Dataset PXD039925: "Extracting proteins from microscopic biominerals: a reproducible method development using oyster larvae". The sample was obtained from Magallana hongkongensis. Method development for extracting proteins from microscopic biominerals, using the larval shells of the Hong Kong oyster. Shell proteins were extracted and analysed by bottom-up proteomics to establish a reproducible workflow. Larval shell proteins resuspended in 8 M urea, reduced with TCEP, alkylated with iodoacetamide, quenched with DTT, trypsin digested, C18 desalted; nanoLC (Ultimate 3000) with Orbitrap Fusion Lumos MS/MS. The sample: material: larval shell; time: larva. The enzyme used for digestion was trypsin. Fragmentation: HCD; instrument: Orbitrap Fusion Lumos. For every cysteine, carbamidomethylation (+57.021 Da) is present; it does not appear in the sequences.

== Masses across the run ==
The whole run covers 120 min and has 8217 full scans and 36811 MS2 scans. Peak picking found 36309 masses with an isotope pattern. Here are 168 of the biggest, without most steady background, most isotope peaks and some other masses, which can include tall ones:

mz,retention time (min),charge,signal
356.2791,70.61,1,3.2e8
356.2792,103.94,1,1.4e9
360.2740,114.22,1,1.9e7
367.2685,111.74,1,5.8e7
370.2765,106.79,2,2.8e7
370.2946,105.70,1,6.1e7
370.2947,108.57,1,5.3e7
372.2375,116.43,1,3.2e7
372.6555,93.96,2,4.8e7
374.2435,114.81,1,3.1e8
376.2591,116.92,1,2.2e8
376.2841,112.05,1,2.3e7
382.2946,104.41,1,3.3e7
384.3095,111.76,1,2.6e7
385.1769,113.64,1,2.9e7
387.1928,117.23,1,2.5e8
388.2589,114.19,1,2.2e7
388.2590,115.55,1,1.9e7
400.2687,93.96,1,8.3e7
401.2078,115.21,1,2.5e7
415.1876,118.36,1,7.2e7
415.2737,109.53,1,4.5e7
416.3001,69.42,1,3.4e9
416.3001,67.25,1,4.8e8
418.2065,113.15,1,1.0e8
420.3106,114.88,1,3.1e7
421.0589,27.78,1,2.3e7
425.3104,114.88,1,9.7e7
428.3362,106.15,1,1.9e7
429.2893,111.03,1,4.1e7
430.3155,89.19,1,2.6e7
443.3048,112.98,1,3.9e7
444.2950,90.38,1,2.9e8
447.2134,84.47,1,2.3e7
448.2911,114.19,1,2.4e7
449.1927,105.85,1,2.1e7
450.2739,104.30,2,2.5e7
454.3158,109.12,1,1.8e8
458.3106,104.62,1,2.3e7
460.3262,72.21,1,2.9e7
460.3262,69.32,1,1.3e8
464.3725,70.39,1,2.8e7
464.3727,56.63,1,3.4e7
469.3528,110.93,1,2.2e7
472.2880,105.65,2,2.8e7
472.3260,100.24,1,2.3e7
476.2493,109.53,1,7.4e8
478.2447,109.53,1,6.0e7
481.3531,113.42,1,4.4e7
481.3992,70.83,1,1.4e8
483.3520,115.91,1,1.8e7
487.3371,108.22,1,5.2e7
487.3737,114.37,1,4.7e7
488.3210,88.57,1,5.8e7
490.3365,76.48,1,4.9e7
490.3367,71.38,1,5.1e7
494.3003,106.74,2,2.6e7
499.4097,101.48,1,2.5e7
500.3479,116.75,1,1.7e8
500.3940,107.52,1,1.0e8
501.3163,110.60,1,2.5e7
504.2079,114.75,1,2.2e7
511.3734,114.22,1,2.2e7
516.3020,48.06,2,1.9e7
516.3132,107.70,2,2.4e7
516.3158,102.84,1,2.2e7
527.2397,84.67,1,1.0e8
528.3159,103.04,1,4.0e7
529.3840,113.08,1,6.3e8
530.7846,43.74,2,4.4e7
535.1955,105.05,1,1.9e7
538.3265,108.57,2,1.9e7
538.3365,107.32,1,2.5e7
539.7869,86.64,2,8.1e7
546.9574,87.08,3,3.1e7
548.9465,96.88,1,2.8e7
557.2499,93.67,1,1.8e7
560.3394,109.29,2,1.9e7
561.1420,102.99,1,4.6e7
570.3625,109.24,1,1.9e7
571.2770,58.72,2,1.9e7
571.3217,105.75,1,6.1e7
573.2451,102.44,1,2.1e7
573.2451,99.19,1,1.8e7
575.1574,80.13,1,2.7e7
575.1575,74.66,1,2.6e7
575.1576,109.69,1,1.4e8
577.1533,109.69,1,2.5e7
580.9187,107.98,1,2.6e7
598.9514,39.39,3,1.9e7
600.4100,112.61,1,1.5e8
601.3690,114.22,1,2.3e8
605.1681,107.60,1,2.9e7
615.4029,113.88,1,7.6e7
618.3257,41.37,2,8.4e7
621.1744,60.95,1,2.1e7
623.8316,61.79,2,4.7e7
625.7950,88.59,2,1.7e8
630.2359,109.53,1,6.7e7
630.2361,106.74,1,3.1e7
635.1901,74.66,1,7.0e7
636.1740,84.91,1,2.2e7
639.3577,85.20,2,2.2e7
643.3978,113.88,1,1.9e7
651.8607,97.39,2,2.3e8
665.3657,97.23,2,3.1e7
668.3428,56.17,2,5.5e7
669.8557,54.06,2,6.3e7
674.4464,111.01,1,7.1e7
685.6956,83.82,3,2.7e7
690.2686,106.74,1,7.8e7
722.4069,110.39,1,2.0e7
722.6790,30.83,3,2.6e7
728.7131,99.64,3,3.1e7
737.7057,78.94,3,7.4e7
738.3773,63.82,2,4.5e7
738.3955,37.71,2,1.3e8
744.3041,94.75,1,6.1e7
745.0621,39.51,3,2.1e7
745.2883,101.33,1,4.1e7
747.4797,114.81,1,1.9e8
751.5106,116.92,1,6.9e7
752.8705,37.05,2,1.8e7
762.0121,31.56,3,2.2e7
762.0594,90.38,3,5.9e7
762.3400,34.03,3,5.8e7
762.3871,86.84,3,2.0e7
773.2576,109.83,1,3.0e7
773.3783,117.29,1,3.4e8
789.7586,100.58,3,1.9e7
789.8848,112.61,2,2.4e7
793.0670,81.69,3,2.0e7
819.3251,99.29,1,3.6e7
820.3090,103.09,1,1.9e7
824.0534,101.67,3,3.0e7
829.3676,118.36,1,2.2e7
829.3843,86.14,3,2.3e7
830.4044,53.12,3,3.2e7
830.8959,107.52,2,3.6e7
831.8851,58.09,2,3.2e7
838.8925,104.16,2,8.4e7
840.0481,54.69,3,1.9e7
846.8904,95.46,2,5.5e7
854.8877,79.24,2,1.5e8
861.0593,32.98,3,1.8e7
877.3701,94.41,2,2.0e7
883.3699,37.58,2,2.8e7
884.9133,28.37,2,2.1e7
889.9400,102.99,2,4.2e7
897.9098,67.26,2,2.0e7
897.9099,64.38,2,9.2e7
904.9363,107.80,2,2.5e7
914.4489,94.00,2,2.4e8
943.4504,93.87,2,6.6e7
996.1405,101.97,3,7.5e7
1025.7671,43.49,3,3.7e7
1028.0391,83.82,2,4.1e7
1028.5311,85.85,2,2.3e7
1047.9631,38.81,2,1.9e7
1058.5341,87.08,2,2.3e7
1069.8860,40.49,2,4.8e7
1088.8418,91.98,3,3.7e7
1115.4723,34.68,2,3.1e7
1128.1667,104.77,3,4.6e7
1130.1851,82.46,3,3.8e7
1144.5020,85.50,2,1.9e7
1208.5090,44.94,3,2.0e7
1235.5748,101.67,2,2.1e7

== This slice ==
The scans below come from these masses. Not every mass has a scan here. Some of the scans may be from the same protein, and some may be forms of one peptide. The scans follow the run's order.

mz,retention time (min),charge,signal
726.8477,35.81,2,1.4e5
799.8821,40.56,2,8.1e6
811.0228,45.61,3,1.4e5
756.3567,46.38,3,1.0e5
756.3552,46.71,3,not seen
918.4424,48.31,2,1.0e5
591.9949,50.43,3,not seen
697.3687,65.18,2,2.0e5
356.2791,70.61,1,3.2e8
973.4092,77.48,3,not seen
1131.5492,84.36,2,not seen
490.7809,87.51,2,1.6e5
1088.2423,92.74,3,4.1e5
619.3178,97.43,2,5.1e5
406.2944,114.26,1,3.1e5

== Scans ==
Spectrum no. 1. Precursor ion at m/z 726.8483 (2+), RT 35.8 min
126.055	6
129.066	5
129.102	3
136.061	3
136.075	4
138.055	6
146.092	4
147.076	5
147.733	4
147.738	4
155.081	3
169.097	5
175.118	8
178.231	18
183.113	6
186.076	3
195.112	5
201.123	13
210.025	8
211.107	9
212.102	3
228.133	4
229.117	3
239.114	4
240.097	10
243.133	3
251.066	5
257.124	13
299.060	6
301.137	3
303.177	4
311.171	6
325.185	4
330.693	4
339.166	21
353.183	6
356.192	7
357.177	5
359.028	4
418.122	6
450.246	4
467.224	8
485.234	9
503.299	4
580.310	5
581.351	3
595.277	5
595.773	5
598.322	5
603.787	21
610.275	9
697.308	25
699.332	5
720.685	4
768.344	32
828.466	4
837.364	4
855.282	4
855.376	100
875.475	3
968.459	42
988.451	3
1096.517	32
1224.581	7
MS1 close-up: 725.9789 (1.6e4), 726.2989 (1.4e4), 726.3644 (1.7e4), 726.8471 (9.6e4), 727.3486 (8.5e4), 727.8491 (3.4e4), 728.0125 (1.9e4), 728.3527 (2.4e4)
Interpretation: EVQQLSASCFQR (99%)
Source protein: Uncharacterized protein (A0A8W8K7D5, Magallana gigas)
Ions assigned:
126.055	6	unknown
129.066	5	unknown
129.102	3	unknown
136.061	3	unknown
136.075	4	unknown
138.055	6	unknown
146.092	4	unknown
147.076	5	unknown
147.733	4	unknown
147.738	4	unknown
155.081	3	unknown
169.097	5	unknown
175.118	8	y1
178.231	18	unknown
183.113	6	unknown
186.076	3	unknown
195.112	5	unknown
201.123	13	a2
210.025	8	unknown
211.107	9	b2-18
212.102	3	unknown
228.133	4	int. VQ
229.117	3	b2
239.114	4	unknown
240.097	10	unknown
243.133	3	unknown
251.066	5	unknown
257.124	13	int. QQ
299.060	6	unknown
301.137	3	unknown
303.177	4	y2
311.171	6	unknown
325.185	4	unknown
330.693	4	unknown
339.166	21	b3-18
353.183	6	unknown
356.192	7	int. VQQ
357.177	5	b3
359.028	4	unknown
418.122	6	unknown
450.246	4	y3
467.224	8	b4-18
485.234	9	b4
503.299	4	unknown
580.310	5	b5-18
581.351	3	unknown
595.277	5	unknown
595.773	5	unknown
598.322	5	b5
603.787	21	y10-18^2
610.275	9	y4
697.308	25	y5
699.332	5	unknown
720.685	4	unknown
768.344	32	y6
828.466	4	unknown
837.364	4	y7-18
855.282	4	unknown
855.376	100	y7
875.475	3	unknown
968.459	42	y8
988.451	3	unknown
1096.517	32	y9
1224.581	7	y10

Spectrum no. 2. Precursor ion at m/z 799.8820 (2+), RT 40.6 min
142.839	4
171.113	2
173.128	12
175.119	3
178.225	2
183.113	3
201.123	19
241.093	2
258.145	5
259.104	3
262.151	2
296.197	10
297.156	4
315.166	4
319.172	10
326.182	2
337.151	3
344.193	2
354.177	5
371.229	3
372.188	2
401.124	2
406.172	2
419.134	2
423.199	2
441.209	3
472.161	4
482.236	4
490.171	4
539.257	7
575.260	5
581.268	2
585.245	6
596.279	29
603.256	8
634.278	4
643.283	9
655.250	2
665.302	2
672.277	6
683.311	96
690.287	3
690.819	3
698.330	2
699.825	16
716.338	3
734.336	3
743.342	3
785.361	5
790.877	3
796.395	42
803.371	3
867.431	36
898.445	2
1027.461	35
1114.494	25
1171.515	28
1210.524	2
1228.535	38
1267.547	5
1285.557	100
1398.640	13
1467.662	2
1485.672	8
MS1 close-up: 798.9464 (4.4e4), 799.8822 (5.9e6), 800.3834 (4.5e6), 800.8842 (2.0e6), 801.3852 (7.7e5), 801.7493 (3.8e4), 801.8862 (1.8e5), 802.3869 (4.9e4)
Interpretation: ISIGGGSCAISGGYGSR (99%)
Source protein: Keratin, type II cytoskeletal 6A (KRT6A, P02538, Homo sapiens) (or a close relative), a common contaminant
Ions assigned:
142.839	4	unknown
171.113	2	int. IG
173.128	12	a2
175.119	3	y1
178.225	2	unknown
183.113	3	b2-18
201.123	19	b2
241.093	2	unknown
258.145	5	int. SIG
259.104	3	int. GGGS
262.151	2	y2
296.197	10	b3-18
297.156	4	unknown
315.166	4	int. SIGG
319.172	10	y3
326.182	2	unknown
337.151	3	unknown
344.193	2	unknown
354.177	5	unknown
371.229	3	b4
372.188	2	unknown
401.124	2	unknown
406.172	2	unknown
419.134	2	unknown
423.199	2	unknown
441.209	3	unknown
472.161	4	unknown
482.236	4	y4
490.171	4	unknown
539.257	7	y5
575.260	5	unknown
581.268	2	unknown
585.245	6	unknown
596.279	29	y6
603.256	8	unknown
634.278	4	y14-18^2
643.283	9	y14^2
655.250	2	unknown
665.302	2	y7-18
672.277	6	unknown
683.311	96	y7
690.287	3	unknown
690.819	3	y15-18^2
698.330	2	unknown
699.825	16	y15^2
716.338	3	unknown
734.336	3	y16-18^2
743.342	3	y16^2
785.361	5	b9-18
790.877	3	prec-18^2
796.395	42	y8
803.371	3	b9
867.431	36	y9
898.445	2	b10-18
1027.461	35	y10
1114.494	25	y11
1171.515	28	y12
1210.524	2	y13-18
1228.535	38	y13
1267.547	5	y14-18
1285.557	100	y14
1398.640	13	y15
1467.662	2	y16-18
1485.672	8	y16

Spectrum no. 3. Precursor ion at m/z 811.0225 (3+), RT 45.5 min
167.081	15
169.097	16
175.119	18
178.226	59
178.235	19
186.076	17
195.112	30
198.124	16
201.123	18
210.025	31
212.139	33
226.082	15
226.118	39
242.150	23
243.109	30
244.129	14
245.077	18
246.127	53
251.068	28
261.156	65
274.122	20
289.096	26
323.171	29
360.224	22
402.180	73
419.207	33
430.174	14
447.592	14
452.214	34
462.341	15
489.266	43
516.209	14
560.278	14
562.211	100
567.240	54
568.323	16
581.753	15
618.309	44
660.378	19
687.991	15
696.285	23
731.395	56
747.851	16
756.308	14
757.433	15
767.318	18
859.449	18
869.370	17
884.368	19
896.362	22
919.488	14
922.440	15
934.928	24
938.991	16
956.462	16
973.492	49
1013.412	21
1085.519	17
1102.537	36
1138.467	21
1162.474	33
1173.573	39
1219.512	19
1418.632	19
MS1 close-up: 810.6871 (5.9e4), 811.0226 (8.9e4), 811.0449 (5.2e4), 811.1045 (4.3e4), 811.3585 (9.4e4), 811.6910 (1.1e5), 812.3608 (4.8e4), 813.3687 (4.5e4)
Interpretation: CLQCPPQEDEAENQLEEVNK picked at isotope +1 (99%)
Source protein: Glucose-fructose oxidoreductase domain-containing protein 1 (CGI_10007728, K1PTI3, Magallana gigas)
Ions assigned:
167.081	15	unknown
169.097	16	unknown
175.119	18	unknown
178.226	59	unknown
178.235	19	unknown
186.076	17	unknown
195.112	30	int. PP
198.124	16	int. PQ-28
201.123	18	unknown
210.025	31	unknown
212.139	33	unknown
226.082	15	unknown
226.118	39	int. PQ
242.150	23	int. LQ
243.109	30	int. NQ
244.129	14	y2-17
245.077	18	int. ED
246.127	53	a2
251.068	28	unknown
261.156	65	y2
274.122	20	b2
289.096	26	int. QC
323.171	29	int. PPQ
360.224	22	y3
402.180	73	b3
419.207	33	unknown
430.174	14	unknown
447.592	14	unknown
452.214	34	int. PPQE
462.341	15	unknown
489.266	43	y4
516.209	14	unknown
560.278	14	unknown
562.211	100	b4
567.240	54	int. PPQED
568.323	16	unknown
581.753	15	unknown
618.309	44	y5
660.378	19	unknown
687.991	15	unknown
696.285	23	int. PPQEDE
731.395	56	y6
747.851	16	unknown
756.308	14	unknown
757.433	15	unknown
767.318	18	unknown
859.449	18	y7
869.370	17	unknown
884.368	19	b7
896.362	22	unknown
919.488	14	unknown
922.440	15	unknown
934.928	24	y16^2
938.991	16	unknown
956.462	16	y8-17
973.492	49	y8
1013.412	21	b8
1085.519	17	y9-17
1102.537	36	y9
1138.467	21	unknown
1162.474	33	unknown
1173.573	39	y10
1219.512	19	unknown
1418.632	19	unknown

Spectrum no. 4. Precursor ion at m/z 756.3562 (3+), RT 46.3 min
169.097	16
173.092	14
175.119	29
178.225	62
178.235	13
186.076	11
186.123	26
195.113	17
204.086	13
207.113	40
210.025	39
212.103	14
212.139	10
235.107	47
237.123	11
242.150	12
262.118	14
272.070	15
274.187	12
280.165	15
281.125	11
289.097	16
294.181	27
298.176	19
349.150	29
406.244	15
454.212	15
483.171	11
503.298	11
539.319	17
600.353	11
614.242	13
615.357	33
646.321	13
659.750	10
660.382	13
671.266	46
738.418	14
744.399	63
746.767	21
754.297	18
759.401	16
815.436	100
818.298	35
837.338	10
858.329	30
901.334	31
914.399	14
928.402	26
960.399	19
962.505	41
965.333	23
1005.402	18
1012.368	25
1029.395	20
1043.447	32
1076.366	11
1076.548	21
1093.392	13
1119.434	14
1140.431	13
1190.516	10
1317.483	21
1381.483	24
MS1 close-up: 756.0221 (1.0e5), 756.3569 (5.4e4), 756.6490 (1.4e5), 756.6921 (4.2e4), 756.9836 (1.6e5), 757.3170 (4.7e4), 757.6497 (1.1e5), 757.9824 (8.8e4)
Interpretation: GKPPCTDSAEFNFAENQVVR picked at isotope +1 (99%)
Source protein: Uncharacterized protein (A0A8W8K7D5, Magallana gigas)
Ions assigned:
169.097	16	b2-17
173.092	14	unknown
175.119	29	y1
178.225	62	unknown
178.235	13	unknown
186.076	11	unknown
186.123	26	b2
195.113	17	unknown
204.086	13	unknown
207.113	40	unknown
210.025	39	unknown
212.103	14	unknown
212.139	10	unknown
235.107	47	unknown
237.123	11	unknown
242.150	12	unknown
262.118	14	b5-17^2
272.070	15	unknown
274.187	12	y2
280.165	15	unknown
281.125	11	unknown
289.097	16	unknown
294.181	27	unknown
298.176	19	unknown
349.150	29	unknown
406.244	15	unknown
454.212	15	unknown
483.171	11	unknown
503.298	11	unknown
539.319	17	unknown
600.353	11	unknown
614.242	13	unknown
615.357	33	y5
646.321	13	unknown
659.750	10	unknown
660.382	13	unknown
671.266	46	unknown
738.418	14	unknown
744.399	63	y6
746.767	21	unknown
754.297	18	unknown
759.401	16	unknown
815.436	100	y7
818.298	35	unknown
837.338	10	unknown
858.329	30	unknown
901.334	31	unknown
914.399	14	b9
928.402	26	unknown
960.399	19	unknown
962.505	41	y8
965.333	23	unknown
1005.402	18	unknown
1012.368	25	unknown
1029.395	20	unknown
1043.447	32	b10
1076.366	11	unknown
1076.548	21	y9
1093.392	13	unknown
1119.434	14	unknown
1140.431	13	unknown
1190.516	10	b11
1317.483	21	unknown
1381.483	24	unknown

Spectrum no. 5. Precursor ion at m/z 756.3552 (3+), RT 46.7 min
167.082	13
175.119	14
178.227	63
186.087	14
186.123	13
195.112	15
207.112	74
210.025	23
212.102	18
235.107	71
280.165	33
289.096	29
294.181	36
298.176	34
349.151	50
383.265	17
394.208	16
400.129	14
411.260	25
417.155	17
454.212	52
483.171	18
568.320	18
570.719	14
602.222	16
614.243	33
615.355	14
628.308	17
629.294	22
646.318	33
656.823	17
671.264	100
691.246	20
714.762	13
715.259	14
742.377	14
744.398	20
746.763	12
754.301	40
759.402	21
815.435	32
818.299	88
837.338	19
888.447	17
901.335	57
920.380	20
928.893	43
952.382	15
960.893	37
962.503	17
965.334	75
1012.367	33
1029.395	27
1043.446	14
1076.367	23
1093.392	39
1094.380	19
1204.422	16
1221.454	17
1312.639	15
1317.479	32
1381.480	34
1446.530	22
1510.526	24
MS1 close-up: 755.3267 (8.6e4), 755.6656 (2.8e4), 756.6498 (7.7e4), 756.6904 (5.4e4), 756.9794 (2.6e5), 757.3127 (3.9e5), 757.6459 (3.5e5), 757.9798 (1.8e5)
Interpretation: GKPPCTDSAEFNFAENQVVR picked at isotope +1 (90%)
Source protein: Uncharacterized protein (A0A8W8K7D5, Magallana gigas)
Ions assigned:
167.082	13	unknown
175.119	14	y1
178.227	63	unknown
186.087	14	unknown
186.123	13	b2
195.112	15	unknown
207.112	74	unknown
210.025	23	unknown
212.102	18	unknown
235.107	71	unknown
280.165	33	unknown
289.096	29	unknown
294.181	36	unknown
298.176	34	unknown
349.151	50	unknown
383.265	17	unknown
394.208	16	unknown
400.129	14	unknown
411.260	25	unknown
417.155	17	unknown
454.212	52	unknown
483.171	18	unknown
568.320	18	unknown
570.719	14	unknown
602.222	16	unknown
614.243	33	unknown
615.355	14	y5
628.308	17	unknown
629.294	22	unknown
646.318	33	unknown
656.823	17	unknown
671.264	100	unknown
691.246	20	unknown
714.762	13	unknown
715.259	14	unknown
742.377	14	unknown
744.398	20	y6
746.763	12	unknown
754.301	40	unknown
759.402	21	unknown
815.435	32	y7
818.299	88	unknown
837.338	19	unknown
888.447	17	unknown
901.335	57	unknown
920.380	20	unknown
928.893	43	unknown
952.382	15	unknown
960.893	37	unknown
962.503	17	y8
965.334	75	unknown
1012.367	33	unknown
1029.395	27	unknown
1043.446	14	b10
1076.367	23	unknown
1093.392	39	unknown
1094.380	19	unknown
1204.422	16	unknown
1221.454	17	unknown
1312.639	15	unknown
1317.479	32	unknown
1381.480	34	unknown
1446.530	22	unknown
1510.526	24	unknown

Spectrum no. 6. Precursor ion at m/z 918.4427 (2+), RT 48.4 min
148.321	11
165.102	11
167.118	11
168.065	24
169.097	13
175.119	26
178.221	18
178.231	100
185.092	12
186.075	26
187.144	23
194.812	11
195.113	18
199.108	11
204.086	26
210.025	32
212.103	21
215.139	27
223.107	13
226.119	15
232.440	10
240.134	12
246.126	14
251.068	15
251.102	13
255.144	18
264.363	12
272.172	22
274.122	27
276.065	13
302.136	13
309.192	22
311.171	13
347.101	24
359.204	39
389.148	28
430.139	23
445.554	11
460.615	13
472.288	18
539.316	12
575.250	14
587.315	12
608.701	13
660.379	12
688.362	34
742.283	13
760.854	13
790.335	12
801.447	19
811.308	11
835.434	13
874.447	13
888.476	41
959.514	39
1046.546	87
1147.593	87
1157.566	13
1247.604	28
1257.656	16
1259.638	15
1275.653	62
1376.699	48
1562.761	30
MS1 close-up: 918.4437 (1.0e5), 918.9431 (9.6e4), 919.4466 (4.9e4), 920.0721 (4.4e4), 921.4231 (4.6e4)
Interpretation: ICDATQTSASITDLSPR (99%)
Source protein: Tyrosine-protein phosphatase Lar (CGI_10016964, K1S2C8, Magallana gigas)
Ions assigned:
148.321	11	unknown
165.102	11	unknown
167.118	11	unknown
168.065	24	unknown
169.097	13	unknown
175.119	26	y1
178.221	18	unknown
178.231	100	unknown
185.092	12	int. SP
186.075	26	unknown
187.144	23	int. IT-28
194.812	11	unknown
195.113	18	unknown
199.108	11	unknown
204.086	26	unknown
210.025	32	unknown
212.103	21	unknown
215.139	27	int. IT
223.107	13	unknown
226.119	15	unknown
232.440	10	unknown
240.134	12	unknown
246.126	14	a2
251.068	15	unknown
251.102	13	unknown
255.144	18	y2-17
264.363	12	unknown
272.172	22	y2
274.122	27	b2
276.065	13	int. CD
302.136	13	unknown
309.192	22	unknown
311.171	13	unknown
347.101	24	int. CDA
359.204	39	y3
389.148	28	b3
430.139	23	unknown
445.554	11	unknown
460.615	13	unknown
472.288	18	y4
539.316	12	unknown
575.250	14	unknown
587.315	12	y5
608.701	13	unknown
660.379	12	unknown
688.362	34	y6
742.283	13	unknown
760.854	13	unknown
790.335	12	b7
801.447	19	y7
811.308	11	unknown
835.434	13	unknown
874.447	13	unknown
888.476	41	y8
959.514	39	y9
1046.546	87	y10
1147.593	87	y11
1157.566	13	unknown
1247.604	28	unknown
1257.656	16	unknown
1259.638	15	unknown
1275.653	62	y12
1376.699	48	y13
1562.761	30	y15

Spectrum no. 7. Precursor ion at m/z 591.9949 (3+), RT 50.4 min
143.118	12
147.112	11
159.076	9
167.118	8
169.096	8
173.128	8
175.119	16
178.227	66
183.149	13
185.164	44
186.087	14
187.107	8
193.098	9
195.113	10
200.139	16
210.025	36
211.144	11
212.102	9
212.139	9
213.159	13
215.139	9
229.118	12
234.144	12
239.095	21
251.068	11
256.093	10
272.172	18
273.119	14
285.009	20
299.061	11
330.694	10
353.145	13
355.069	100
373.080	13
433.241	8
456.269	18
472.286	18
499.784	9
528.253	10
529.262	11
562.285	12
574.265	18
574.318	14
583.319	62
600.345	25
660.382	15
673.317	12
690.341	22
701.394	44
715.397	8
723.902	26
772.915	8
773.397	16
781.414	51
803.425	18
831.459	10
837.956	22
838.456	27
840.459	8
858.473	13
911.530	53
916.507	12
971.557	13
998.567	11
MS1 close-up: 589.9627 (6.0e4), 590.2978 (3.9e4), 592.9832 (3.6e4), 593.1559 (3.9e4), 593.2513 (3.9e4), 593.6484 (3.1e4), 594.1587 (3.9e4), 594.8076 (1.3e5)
Interpretation: VLETKWTLLQEQGTK (98%)
Source protein: Keratin, type II cytoskeletal 6A (KRT6A, P02538, Homo sapiens) (or a close relative), a common contaminant
Ions assigned:
143.118	12	unknown
147.112	11	y1
159.076	9	unknown
167.118	8	unknown
169.096	8	unknown
173.128	8	unknown
175.119	16	unknown
178.227	66	unknown
183.149	13	unknown
185.164	44	a2
186.087	14	unknown
187.107	8	unknown
193.098	9	unknown
195.113	10	unknown
200.139	16	unknown
210.025	36	unknown
211.144	11	unknown
212.102	9	unknown
212.139	9	unknown
213.159	13	b2
215.139	9	unknown
229.118	12	unknown
234.144	12	unknown
239.095	21	unknown
251.068	11	unknown
256.093	10	unknown
272.172	18	unknown
273.119	14	unknown
285.009	20	unknown
299.061	11	unknown
330.694	10	unknown
353.145	13	unknown
355.069	100	unknown
373.080	13	unknown
433.241	8	y4
456.269	18	unknown
472.286	18	unknown
499.784	9	unknown
528.253	10	unknown
529.262	11	unknown
562.285	12	y5
574.265	18	unknown
574.318	14	unknown
583.319	62	unknown
600.345	25	unknown
660.382	15	unknown
673.317	12	y6-17
690.341	22	y6
701.394	44	unknown
715.397	8	unknown
723.902	26	unknown
772.915	8	unknown
773.397	16	unknown
781.414	51	y13^2
803.425	18	y7
831.459	10	unknown
837.956	22	y14^2
838.456	27	y14^2 iso1
840.459	8	b7-18
858.473	13	b7
911.530	53	unknown
916.507	12	y8
971.557	13	b8
998.567	11	unknown

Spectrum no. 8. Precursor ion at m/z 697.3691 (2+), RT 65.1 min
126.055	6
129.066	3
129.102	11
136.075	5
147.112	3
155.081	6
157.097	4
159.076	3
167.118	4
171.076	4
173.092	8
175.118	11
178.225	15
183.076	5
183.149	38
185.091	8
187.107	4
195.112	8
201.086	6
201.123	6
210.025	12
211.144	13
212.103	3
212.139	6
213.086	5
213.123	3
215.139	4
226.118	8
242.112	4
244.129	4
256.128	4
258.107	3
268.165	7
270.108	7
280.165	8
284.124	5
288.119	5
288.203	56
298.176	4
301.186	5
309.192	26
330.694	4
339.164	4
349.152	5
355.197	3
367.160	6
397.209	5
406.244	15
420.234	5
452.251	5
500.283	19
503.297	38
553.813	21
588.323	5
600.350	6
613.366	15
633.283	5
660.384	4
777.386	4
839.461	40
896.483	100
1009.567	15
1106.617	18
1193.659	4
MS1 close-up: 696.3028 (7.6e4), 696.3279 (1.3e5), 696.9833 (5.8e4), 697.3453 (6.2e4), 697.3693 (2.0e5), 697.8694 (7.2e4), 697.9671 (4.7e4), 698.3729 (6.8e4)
Interpretation: EASPIGPELPDLR (99%)
Source protein: Repetitive proline-rich cell wall protein 2 (CGI_10008632, K1QD04, Magallana gigas)
Ions assigned:
126.055	6	unknown
129.066	3	unknown
129.102	11	unknown
136.075	5	unknown
147.112	3	unknown
155.081	6	int. GP
157.097	4	int. SP-28
159.076	3	int. AS
167.118	4	unknown
171.076	4	unknown
173.092	8	a2
175.118	11	y1
178.225	15	unknown
183.076	5	b2-18
183.149	38	int. PI-28
185.091	8	int. SP
187.107	4	unknown
195.112	8	unknown
201.086	6	b2
201.123	6	unknown
210.025	12	unknown
211.144	13	int. PI
212.103	3	unknown
212.139	6	unknown
213.086	5	int. PD
213.123	3	unknown
215.139	4	unknown
226.118	8	unknown
242.112	4	unknown
244.129	4	unknown
256.128	4	int. ASP
258.107	3	unknown
268.165	7	int. PIG
270.108	7	b3-18
280.165	8	int. SPI-18
284.124	5	int. GPE
288.119	5	b3
288.203	56	y2
298.176	4	int. SPI
301.186	5	unknown
309.192	26	unknown
330.694	4	unknown
339.164	4	unknown
349.152	5	unknown
355.197	3	int. SPIG
367.160	6	b4-18
397.209	5	int. IGPE
406.244	15	unknown
420.234	5	y7^2
452.251	5	unknown
500.283	19	y4
503.297	38	unknown
553.813	21	y10^2
588.323	5	y11-18^2
600.350	6	unknown
613.366	15	y5
633.283	5	unknown
660.384	4	unknown
777.386	4	unknown
839.461	40	y7
896.483	100	y8
1009.567	15	y9
1106.617	18	y10
1193.659	4	y11

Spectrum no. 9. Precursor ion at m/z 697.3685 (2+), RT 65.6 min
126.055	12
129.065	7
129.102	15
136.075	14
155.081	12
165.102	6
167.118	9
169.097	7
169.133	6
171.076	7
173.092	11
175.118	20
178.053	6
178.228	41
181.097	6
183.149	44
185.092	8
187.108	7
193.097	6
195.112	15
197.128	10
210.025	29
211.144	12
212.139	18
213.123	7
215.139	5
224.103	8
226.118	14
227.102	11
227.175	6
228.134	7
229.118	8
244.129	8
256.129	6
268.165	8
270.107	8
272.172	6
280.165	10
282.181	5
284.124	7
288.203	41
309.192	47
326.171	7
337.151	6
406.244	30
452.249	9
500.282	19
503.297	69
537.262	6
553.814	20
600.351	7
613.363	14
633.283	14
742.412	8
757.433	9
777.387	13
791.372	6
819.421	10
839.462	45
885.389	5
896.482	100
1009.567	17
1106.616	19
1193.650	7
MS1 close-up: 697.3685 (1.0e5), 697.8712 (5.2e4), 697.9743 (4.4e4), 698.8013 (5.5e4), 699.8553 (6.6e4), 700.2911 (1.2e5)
Same precursor as scan 8. Recurring here: scan 8's y4, y5, y7, y8, y9, y10, y10^2 and y11.
Interpretation: EASPIGPELPDLR (99%)
Source protein: Repetitive proline-rich cell wall protein 2 (CGI_10008632, K1QD04, Magallana gigas)
Ions assigned:
126.055	12	unknown
129.065	7	unknown
129.102	15	unknown
136.075	14	unknown
155.081	12	unknown
165.102	6	unknown
167.118	9	unknown
169.097	7	unknown
169.133	6	unknown
171.076	7	unknown
173.092	11	a2
175.118	20	y1
178.053	6	unknown
178.228	41	unknown
181.097	6	unknown
183.149	44	unknown
185.092	8	unknown
187.108	7	unknown
193.097	6	unknown
195.112	15	unknown
197.128	10	unknown
210.025	29	unknown
211.144	12	unknown
212.139	18	unknown
213.123	7	unknown
215.139	5	unknown
224.103	8	unknown
226.118	14	unknown
227.102	11	unknown
227.175	6	unknown
228.134	7	unknown
229.118	8	unknown
244.129	8	unknown
256.129	6	int. ASP
268.165	8	int. PIG
270.107	8	b3-18
272.172	6	unknown
280.165	10	unknown
282.181	5	unknown
284.124	7	int. GPE
288.203	41	y2
309.192	47	unknown
326.171	7	int. LPD
337.151	6	unknown
406.244	30	unknown
452.249	9	unknown
500.282	19	y4
503.297	69	unknown
537.262	6	b6-18
553.814	20	y10^2
600.351	7	unknown
613.363	14	y5
633.283	14	unknown
742.412	8	y6
757.433	9	unknown
777.387	13	unknown
791.372	6	unknown
819.421	10	unknown
839.462	45	y7
885.389	5	unknown
896.482	100	y8
1009.567	17	y9
1106.616	19	y10
1193.650	7	y11

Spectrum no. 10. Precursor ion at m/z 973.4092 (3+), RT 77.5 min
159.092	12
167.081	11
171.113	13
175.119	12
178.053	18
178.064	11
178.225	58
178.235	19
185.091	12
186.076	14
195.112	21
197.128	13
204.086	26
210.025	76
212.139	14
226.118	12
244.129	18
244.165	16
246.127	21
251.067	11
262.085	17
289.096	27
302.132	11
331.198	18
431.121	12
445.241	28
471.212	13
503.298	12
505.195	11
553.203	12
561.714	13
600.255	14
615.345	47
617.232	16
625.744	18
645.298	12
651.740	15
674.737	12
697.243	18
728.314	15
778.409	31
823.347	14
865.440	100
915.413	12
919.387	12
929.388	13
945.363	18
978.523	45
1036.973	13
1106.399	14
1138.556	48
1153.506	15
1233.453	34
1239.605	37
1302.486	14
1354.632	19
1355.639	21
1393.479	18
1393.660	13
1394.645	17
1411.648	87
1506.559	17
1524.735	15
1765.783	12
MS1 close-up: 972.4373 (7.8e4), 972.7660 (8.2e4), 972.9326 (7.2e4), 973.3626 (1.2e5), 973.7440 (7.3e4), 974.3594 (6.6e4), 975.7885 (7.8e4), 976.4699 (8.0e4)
Interpretation: WFHEQGCCQCIGDTCISYGLNSPK picked at isotope +1 (99%)
Source protein: Glucose-fructose oxidoreductase domain-containing protein 1 (CGI_10007728, K1PTI3, Magallana gigas)
Ions assigned:
159.092	12	W immonium
167.081	11	int. SP-18
171.113	13	int. IG
175.119	12	unknown
178.053	18	unknown
178.064	11	unknown
178.225	58	unknown
178.235	19	unknown
185.091	12	int. SP
186.076	14	unknown
195.112	21	unknown
197.128	13	unknown
204.086	26	unknown
210.025	76	unknown
212.139	14	unknown
226.118	12	unknown
244.129	18	unknown
244.165	16	y2
246.127	21	unknown
251.067	11	unknown
262.085	17	int. TC
289.096	27	int. CQ
302.132	11	unknown
331.198	18	y3
431.121	12	unknown
445.241	28	y4
471.212	13	b3
503.298	12	unknown
505.195	11	unknown
553.203	12	b8^2
561.714	13	unknown
600.255	14	b4
615.345	47	y6
617.232	16	b9^2
625.744	18	unknown
645.298	12	unknown
651.740	15	unknown
674.737	12	unknown
697.243	18	b10^2
728.314	15	b5
778.409	31	y7
823.347	14	unknown
865.440	100	y8
915.413	12	unknown
919.387	12	unknown
929.388	13	unknown
945.363	18	b7
978.523	45	y9
1036.973	13	unknown
1106.399	14	unknown
1138.556	48	y10
1153.506	15	unknown
1233.453	34	b9
1239.605	37	y11
1302.486	14	unknown
1354.632	19	y12
1355.639	21	y12 iso1
1393.479	18	b10
1393.660	13	unknown
1394.645	17	unknown
1411.648	87	y13
1506.559	17	b11
1524.735	15	y14
1765.783	12	unknown

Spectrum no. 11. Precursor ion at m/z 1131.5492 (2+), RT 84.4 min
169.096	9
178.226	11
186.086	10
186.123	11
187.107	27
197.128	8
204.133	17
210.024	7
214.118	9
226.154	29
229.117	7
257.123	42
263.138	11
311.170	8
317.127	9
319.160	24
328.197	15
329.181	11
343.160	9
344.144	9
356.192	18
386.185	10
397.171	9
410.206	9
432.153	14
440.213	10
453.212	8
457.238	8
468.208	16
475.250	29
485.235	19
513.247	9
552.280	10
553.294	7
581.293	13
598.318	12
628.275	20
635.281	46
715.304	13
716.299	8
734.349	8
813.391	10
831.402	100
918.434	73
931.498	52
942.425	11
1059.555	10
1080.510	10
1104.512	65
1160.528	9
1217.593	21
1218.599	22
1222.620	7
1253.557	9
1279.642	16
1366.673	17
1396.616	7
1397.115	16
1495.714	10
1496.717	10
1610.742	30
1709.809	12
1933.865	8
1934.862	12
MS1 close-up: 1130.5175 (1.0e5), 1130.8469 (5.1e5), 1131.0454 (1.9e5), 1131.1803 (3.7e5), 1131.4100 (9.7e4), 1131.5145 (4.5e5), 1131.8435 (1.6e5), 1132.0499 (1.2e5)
Interpretation: VYFAAVDESGYQPQGEVVFR picked at isotope +1 (99%)
Source protein: Tyrosine-protein phosphatase Lar (CGI_10016964, K1S2C8, Magallana gigas)
Ions assigned:
169.096	9	unknown
178.226	11	unknown
186.086	10	unknown
186.123	11	unknown
187.107	27	unknown
197.128	8	unknown
204.133	17	unknown
210.024	7	unknown
214.118	9	unknown
226.154	29	unknown
229.117	7	unknown
257.123	42	unknown
263.138	11	b2
311.170	8	unknown
317.127	9	unknown
319.160	24	unknown
328.197	15	unknown
329.181	11	unknown
343.160	9	unknown
344.144	9	unknown
356.192	18	unknown
386.185	10	unknown
397.171	9	unknown
410.206	9	b3
432.153	14	unknown
440.213	10	unknown
453.212	8	unknown
457.238	8	unknown
468.208	16	unknown
475.250	29	unknown
485.235	19	unknown
513.247	9	unknown
552.280	10	b5
553.294	7	unknown
581.293	13	unknown
598.318	12	unknown
628.275	20	unknown
635.281	46	unknown
715.304	13	unknown
716.299	8	unknown
734.349	8	unknown
813.391	10	unknown
831.402	100	unknown
918.434	73	unknown
931.498	52	y8
942.425	11	unknown
1059.555	10	y9
1080.510	10	unknown
1104.512	65	unknown
1160.528	9	unknown
1217.593	21	unknown
1218.599	22	unknown
1222.620	7	y10
1253.557	9	unknown
1279.642	16	y11
1366.673	17	y12
1396.616	7	unknown
1397.115	16	unknown
1495.714	10	y13
1496.717	10	y13 iso1
1610.742	30	y14
1709.809	12	y15
1933.865	8	unknown
1934.862	12	unknown

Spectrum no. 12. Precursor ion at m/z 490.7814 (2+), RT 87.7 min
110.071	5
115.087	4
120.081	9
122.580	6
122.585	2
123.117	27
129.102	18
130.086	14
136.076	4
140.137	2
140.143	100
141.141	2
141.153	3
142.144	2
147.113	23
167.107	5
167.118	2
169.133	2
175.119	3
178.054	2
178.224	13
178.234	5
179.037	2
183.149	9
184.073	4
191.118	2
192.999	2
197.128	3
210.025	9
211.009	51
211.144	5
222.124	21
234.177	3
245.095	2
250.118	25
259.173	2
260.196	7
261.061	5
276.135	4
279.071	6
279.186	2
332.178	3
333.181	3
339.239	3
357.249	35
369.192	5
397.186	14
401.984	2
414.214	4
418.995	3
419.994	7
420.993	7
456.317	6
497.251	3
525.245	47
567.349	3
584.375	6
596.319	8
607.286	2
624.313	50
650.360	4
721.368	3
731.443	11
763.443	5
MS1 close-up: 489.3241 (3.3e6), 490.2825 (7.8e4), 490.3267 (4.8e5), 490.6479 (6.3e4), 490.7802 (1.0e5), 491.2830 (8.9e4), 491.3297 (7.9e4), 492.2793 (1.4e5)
Interpretation: AHSTQVPLK (40%)
Source protein: Uncharacterized protein (A0A8W8JIG2, Magallana gigas), if the peptide is right
Ions assigned:
110.071	5	H immonium
115.087	4	unknown
120.081	9	unknown
122.580	6	unknown
122.585	2	unknown
123.117	27	unknown
129.102	18	y1-18
130.086	14	y1-17
136.076	4	unknown
140.137	2	unknown
140.143	100	unknown
141.141	2	unknown
141.153	3	unknown
142.144	2	unknown
147.113	23	y1
167.107	5	unknown
167.118	2	unknown
169.133	2	unknown
175.119	3	unknown
178.054	2	unknown
178.224	13	unknown
178.234	5	unknown
179.037	2	unknown
183.149	9	unknown
184.073	4	unknown
191.118	2	unknown
192.999	2	unknown
197.128	3	unknown
210.025	9	unknown
211.009	51	unknown
211.144	5	unknown
222.124	21	unknown
234.177	3	unknown
245.095	2	unknown
250.118	25	unknown
259.173	2	unknown
260.196	7	y2
261.061	5	unknown
276.135	4	unknown
279.071	6	unknown
279.186	2	unknown
332.178	3	unknown
333.181	3	unknown
339.239	3	y3-18
357.249	35	y3
369.192	5	unknown
397.186	14	b4
401.984	2	unknown
414.214	4	unknown
418.995	3	unknown
419.994	7	unknown
420.993	7	unknown
456.317	6	y4
497.251	3	unknown
525.245	47	b5
567.349	3	y5-17
584.375	6	y5
596.319	8	a6
607.286	2	b6-17
624.313	50	b6
650.360	4	unknown
721.368	3	b7
731.443	11	unknown
763.443	5	unknown

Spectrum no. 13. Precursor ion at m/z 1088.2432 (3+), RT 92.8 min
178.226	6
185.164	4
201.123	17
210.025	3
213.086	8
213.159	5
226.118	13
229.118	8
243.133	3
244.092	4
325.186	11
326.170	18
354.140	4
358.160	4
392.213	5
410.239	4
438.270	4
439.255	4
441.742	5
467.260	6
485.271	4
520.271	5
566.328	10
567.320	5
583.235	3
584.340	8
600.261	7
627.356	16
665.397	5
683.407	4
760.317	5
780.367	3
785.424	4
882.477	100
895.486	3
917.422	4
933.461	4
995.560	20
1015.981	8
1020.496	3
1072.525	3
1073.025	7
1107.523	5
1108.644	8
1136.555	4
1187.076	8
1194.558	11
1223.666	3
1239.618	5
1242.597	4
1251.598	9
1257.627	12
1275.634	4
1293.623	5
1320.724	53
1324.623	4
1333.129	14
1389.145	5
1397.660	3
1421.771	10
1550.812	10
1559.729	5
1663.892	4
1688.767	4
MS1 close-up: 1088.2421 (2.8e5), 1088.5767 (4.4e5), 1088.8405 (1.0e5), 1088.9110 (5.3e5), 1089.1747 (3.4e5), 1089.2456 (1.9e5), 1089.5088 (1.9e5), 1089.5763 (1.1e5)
Interpretation: VGTVAGVVTESSSTPQVIETPDIIPSAPQNLR (90%)
Source protein: Tyrosine-protein phosphatase Lar (CGI_10016964, K1S2C8, Magallana gigas)
Ions assigned:
178.226	6	unknown
185.164	4	int. VI-28
201.123	17	int. TV
210.025	3	unknown
213.086	8	int. PD
213.159	5	int. VI
226.118	13	int. PQ
229.118	8	unknown
243.133	3	int. IE
244.092	4	unknown
325.186	11	int. PQV
326.170	18	int. PDI
354.140	4	unknown
358.160	4	unknown
392.213	5	unknown
410.239	4	b5-18
438.270	4	int. PQVI
439.255	4	int. PDII
441.742	5	y8^2
467.260	6	b6-18
485.271	4	b6
520.271	5	unknown
566.328	10	b7-18
567.320	5	unknown
583.235	3	unknown
584.340	8	b7
600.261	7	unknown
627.356	16	y5
665.397	5	b8-18
683.407	4	b8
760.317	5	unknown
780.367	3	unknown
785.424	4	y7
882.477	100	y8
895.486	3	b10-18
917.422	4	unknown
933.461	4	unknown
995.560	20	y9
1015.981	8	unknown
1020.496	3	unknown
1072.525	3	unknown
1073.025	7	unknown
1107.523	5	unknown
1108.644	8	y10
1136.555	4	unknown
1187.076	8	unknown
1194.558	11	unknown
1223.666	3	y11
1239.618	5	unknown
1242.597	4	unknown
1251.598	9	unknown
1257.627	12	b14-18
1275.634	4	b14
1293.623	5	unknown
1320.724	53	y12
1324.623	4	unknown
1333.129	14	unknown
1389.145	5	unknown
1397.660	3	unknown
1421.771	10	y13
1550.812	10	y14
1559.729	5	unknown
1663.892	4	y15
1688.767	4	unknown
Likely also present: DIENQYETQITQIEHEVSSSGQEVQSSAK/3 at m/z 1088.84, with b2 229.12, b3 358.16, y4 392.21, y5 520.27, b5 600.26, y9 933.46, y10 1020.50, y11 1107.52, y12 1194.56, y13 1293.62, y15 1559.73, y16 1688.77

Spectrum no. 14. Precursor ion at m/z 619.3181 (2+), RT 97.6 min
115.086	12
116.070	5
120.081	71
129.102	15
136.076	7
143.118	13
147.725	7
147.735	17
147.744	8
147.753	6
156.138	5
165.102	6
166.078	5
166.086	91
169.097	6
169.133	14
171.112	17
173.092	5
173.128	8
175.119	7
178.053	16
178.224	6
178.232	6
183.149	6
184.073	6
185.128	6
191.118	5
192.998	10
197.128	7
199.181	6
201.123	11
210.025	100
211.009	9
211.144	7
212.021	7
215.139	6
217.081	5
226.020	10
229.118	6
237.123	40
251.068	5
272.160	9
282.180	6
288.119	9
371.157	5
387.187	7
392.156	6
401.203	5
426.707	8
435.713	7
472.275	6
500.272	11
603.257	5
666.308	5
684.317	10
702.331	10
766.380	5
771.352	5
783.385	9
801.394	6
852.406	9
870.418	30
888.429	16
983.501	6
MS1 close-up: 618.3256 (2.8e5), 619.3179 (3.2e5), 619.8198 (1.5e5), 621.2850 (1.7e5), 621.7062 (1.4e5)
Interpretation: VATDLN(deam)SVSLAF (95%)
Source protein: Replicase polyprotein 1ab (CGI_10012241, K1RAJ7, Magallana gigas)
Ions assigned:
115.086	12	unknown
116.070	5	unknown
120.081	71	F immonium
129.102	15	unknown
136.076	7	unknown
143.118	13	a2
147.725	7	unknown
147.735	17	unknown
147.744	8	unknown
147.753	6	unknown
156.138	5	unknown
165.102	6	unknown
166.078	5	unknown
166.086	91	y1
169.097	6	unknown
169.133	14	unknown
171.112	17	b2
173.092	5	int. AT
173.128	8	int. SL-28
175.119	7	unknown
178.053	16	unknown
178.224	6	unknown
178.232	6	unknown
183.149	6	unknown
184.073	6	unknown
185.128	6	int. LA
191.118	5	unknown
192.998	10	unknown
197.128	7	unknown
199.181	6	unknown
201.123	11	int. SL
210.025	100	unknown
211.009	9	unknown
211.144	7	unknown
212.021	7	unknown
215.139	6	unknown
217.081	5	int. TD
226.020	10	unknown
229.118	6	int. DL
237.123	40	y2
251.068	5	unknown
272.160	9	b3
282.180	6	unknown
288.119	9	int. ATD
371.157	5	unknown
387.187	7	b4
392.156	6	unknown
401.203	5	int. ATDL
426.707	8	unknown
435.713	7	unknown
472.275	6	a5
500.272	11	b5
603.257	5	unknown
666.308	5	unknown
684.317	10	b7-18
702.331	10	b7
766.380	5	unknown
771.352	5	unknown
783.385	9	b8-18
801.394	6	b8
852.406	9	unknown
870.418	30	b9-18
888.429	16	b9
983.501	6	b10-18

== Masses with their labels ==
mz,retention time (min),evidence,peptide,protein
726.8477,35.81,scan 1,EVQQLSASCFQR,Uncharacterized protein (A0A8W8K7D5)
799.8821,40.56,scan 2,ISIGGGSCAISGGYGSR,"KRT6A of Homo sapiens (or a close relative), a contaminant"
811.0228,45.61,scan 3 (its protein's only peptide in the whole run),CLQCPPQEDEAENQLEEVNK picked at isotope +1,Glucose-fructose oxidoreductase domain-containing protein 1 (K1PTI3) (rests on one peptide)
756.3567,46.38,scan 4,GKPPCTDSAEFNFAENQVVR picked at isotope +1,Uncharacterized protein (A0A8W8K7D5)
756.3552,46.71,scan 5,GKPPCTDSAEFNFAENQVVR picked at isotope +1,Uncharacterized protein (A0A8W8K7D5)
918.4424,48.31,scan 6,ICDATQTSASITDLSPR,Tyrosine-protein phosphatase Lar (K1S2C8)
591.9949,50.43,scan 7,VLETKWTLLQEQGTK,"KRT6A of Homo sapiens (or a close relative), a contaminant"
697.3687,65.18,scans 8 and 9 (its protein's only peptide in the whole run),EASPIGPELPDLR,Repetitive proline-rich cell wall protein 2 (K1QD04) (rests on one peptide)
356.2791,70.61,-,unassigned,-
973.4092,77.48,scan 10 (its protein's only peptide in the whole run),WFHEQGCCQCIGDTCISYGLNSPK picked at isotope +1,Glucose-fructose oxidoreductase domain-containing protein 1 (K1PTI3) (rests on one peptide)
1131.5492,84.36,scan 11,VYFAAVDESGYQPQGEVVFR picked at isotope +1,Tyrosine-protein phosphatase Lar (K1S2C8)
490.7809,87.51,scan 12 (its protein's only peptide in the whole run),AHSTQVPLK (only a guess),"Uncharacterized protein (A0A8W8JIG2), if the peptide is right (rests on one peptide)"
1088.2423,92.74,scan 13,VGTVAGVVTESSSTPQVIETPDIIPSAPQNLR,Tyrosine-protein phosphatase Lar (K1S2C8)
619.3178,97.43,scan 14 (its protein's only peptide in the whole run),VATDLN(deam)SVSLAF,Replicase polyprotein 1ab (K1RAJ7) (rests on one peptide)
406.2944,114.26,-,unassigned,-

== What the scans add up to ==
- Scans 1, 4 and 5: 2 peptides of Uncharacterized protein (A0A8W8K7D5, Magallana gigas). These scans cover residues 129-140 and 193-212 of its 463 residues.
- Scans 2 and 7: 2 peptides of Keratin, type II cytoskeletal 6A (KRT6A, P02538, Homo sapiens), a common contaminant. These scans cover residues 70-86 and 190-204 of its 564 residues.
- Scans 3 and 10: 2 peptides of Glucose-fructose oxidoreductase domain-containing protein 1 (CGI_10007728, K1PTI3, Magallana gigas). These scans cover residues 530-573 of its 616 residues.
- Scans 6, 11 and 13: 3 peptides of Tyrosine-protein phosphatase Lar (CGI_10016964, K1S2C8, Magallana gigas). These scans cover residues 142-178 and 185-216 of its 813 residues.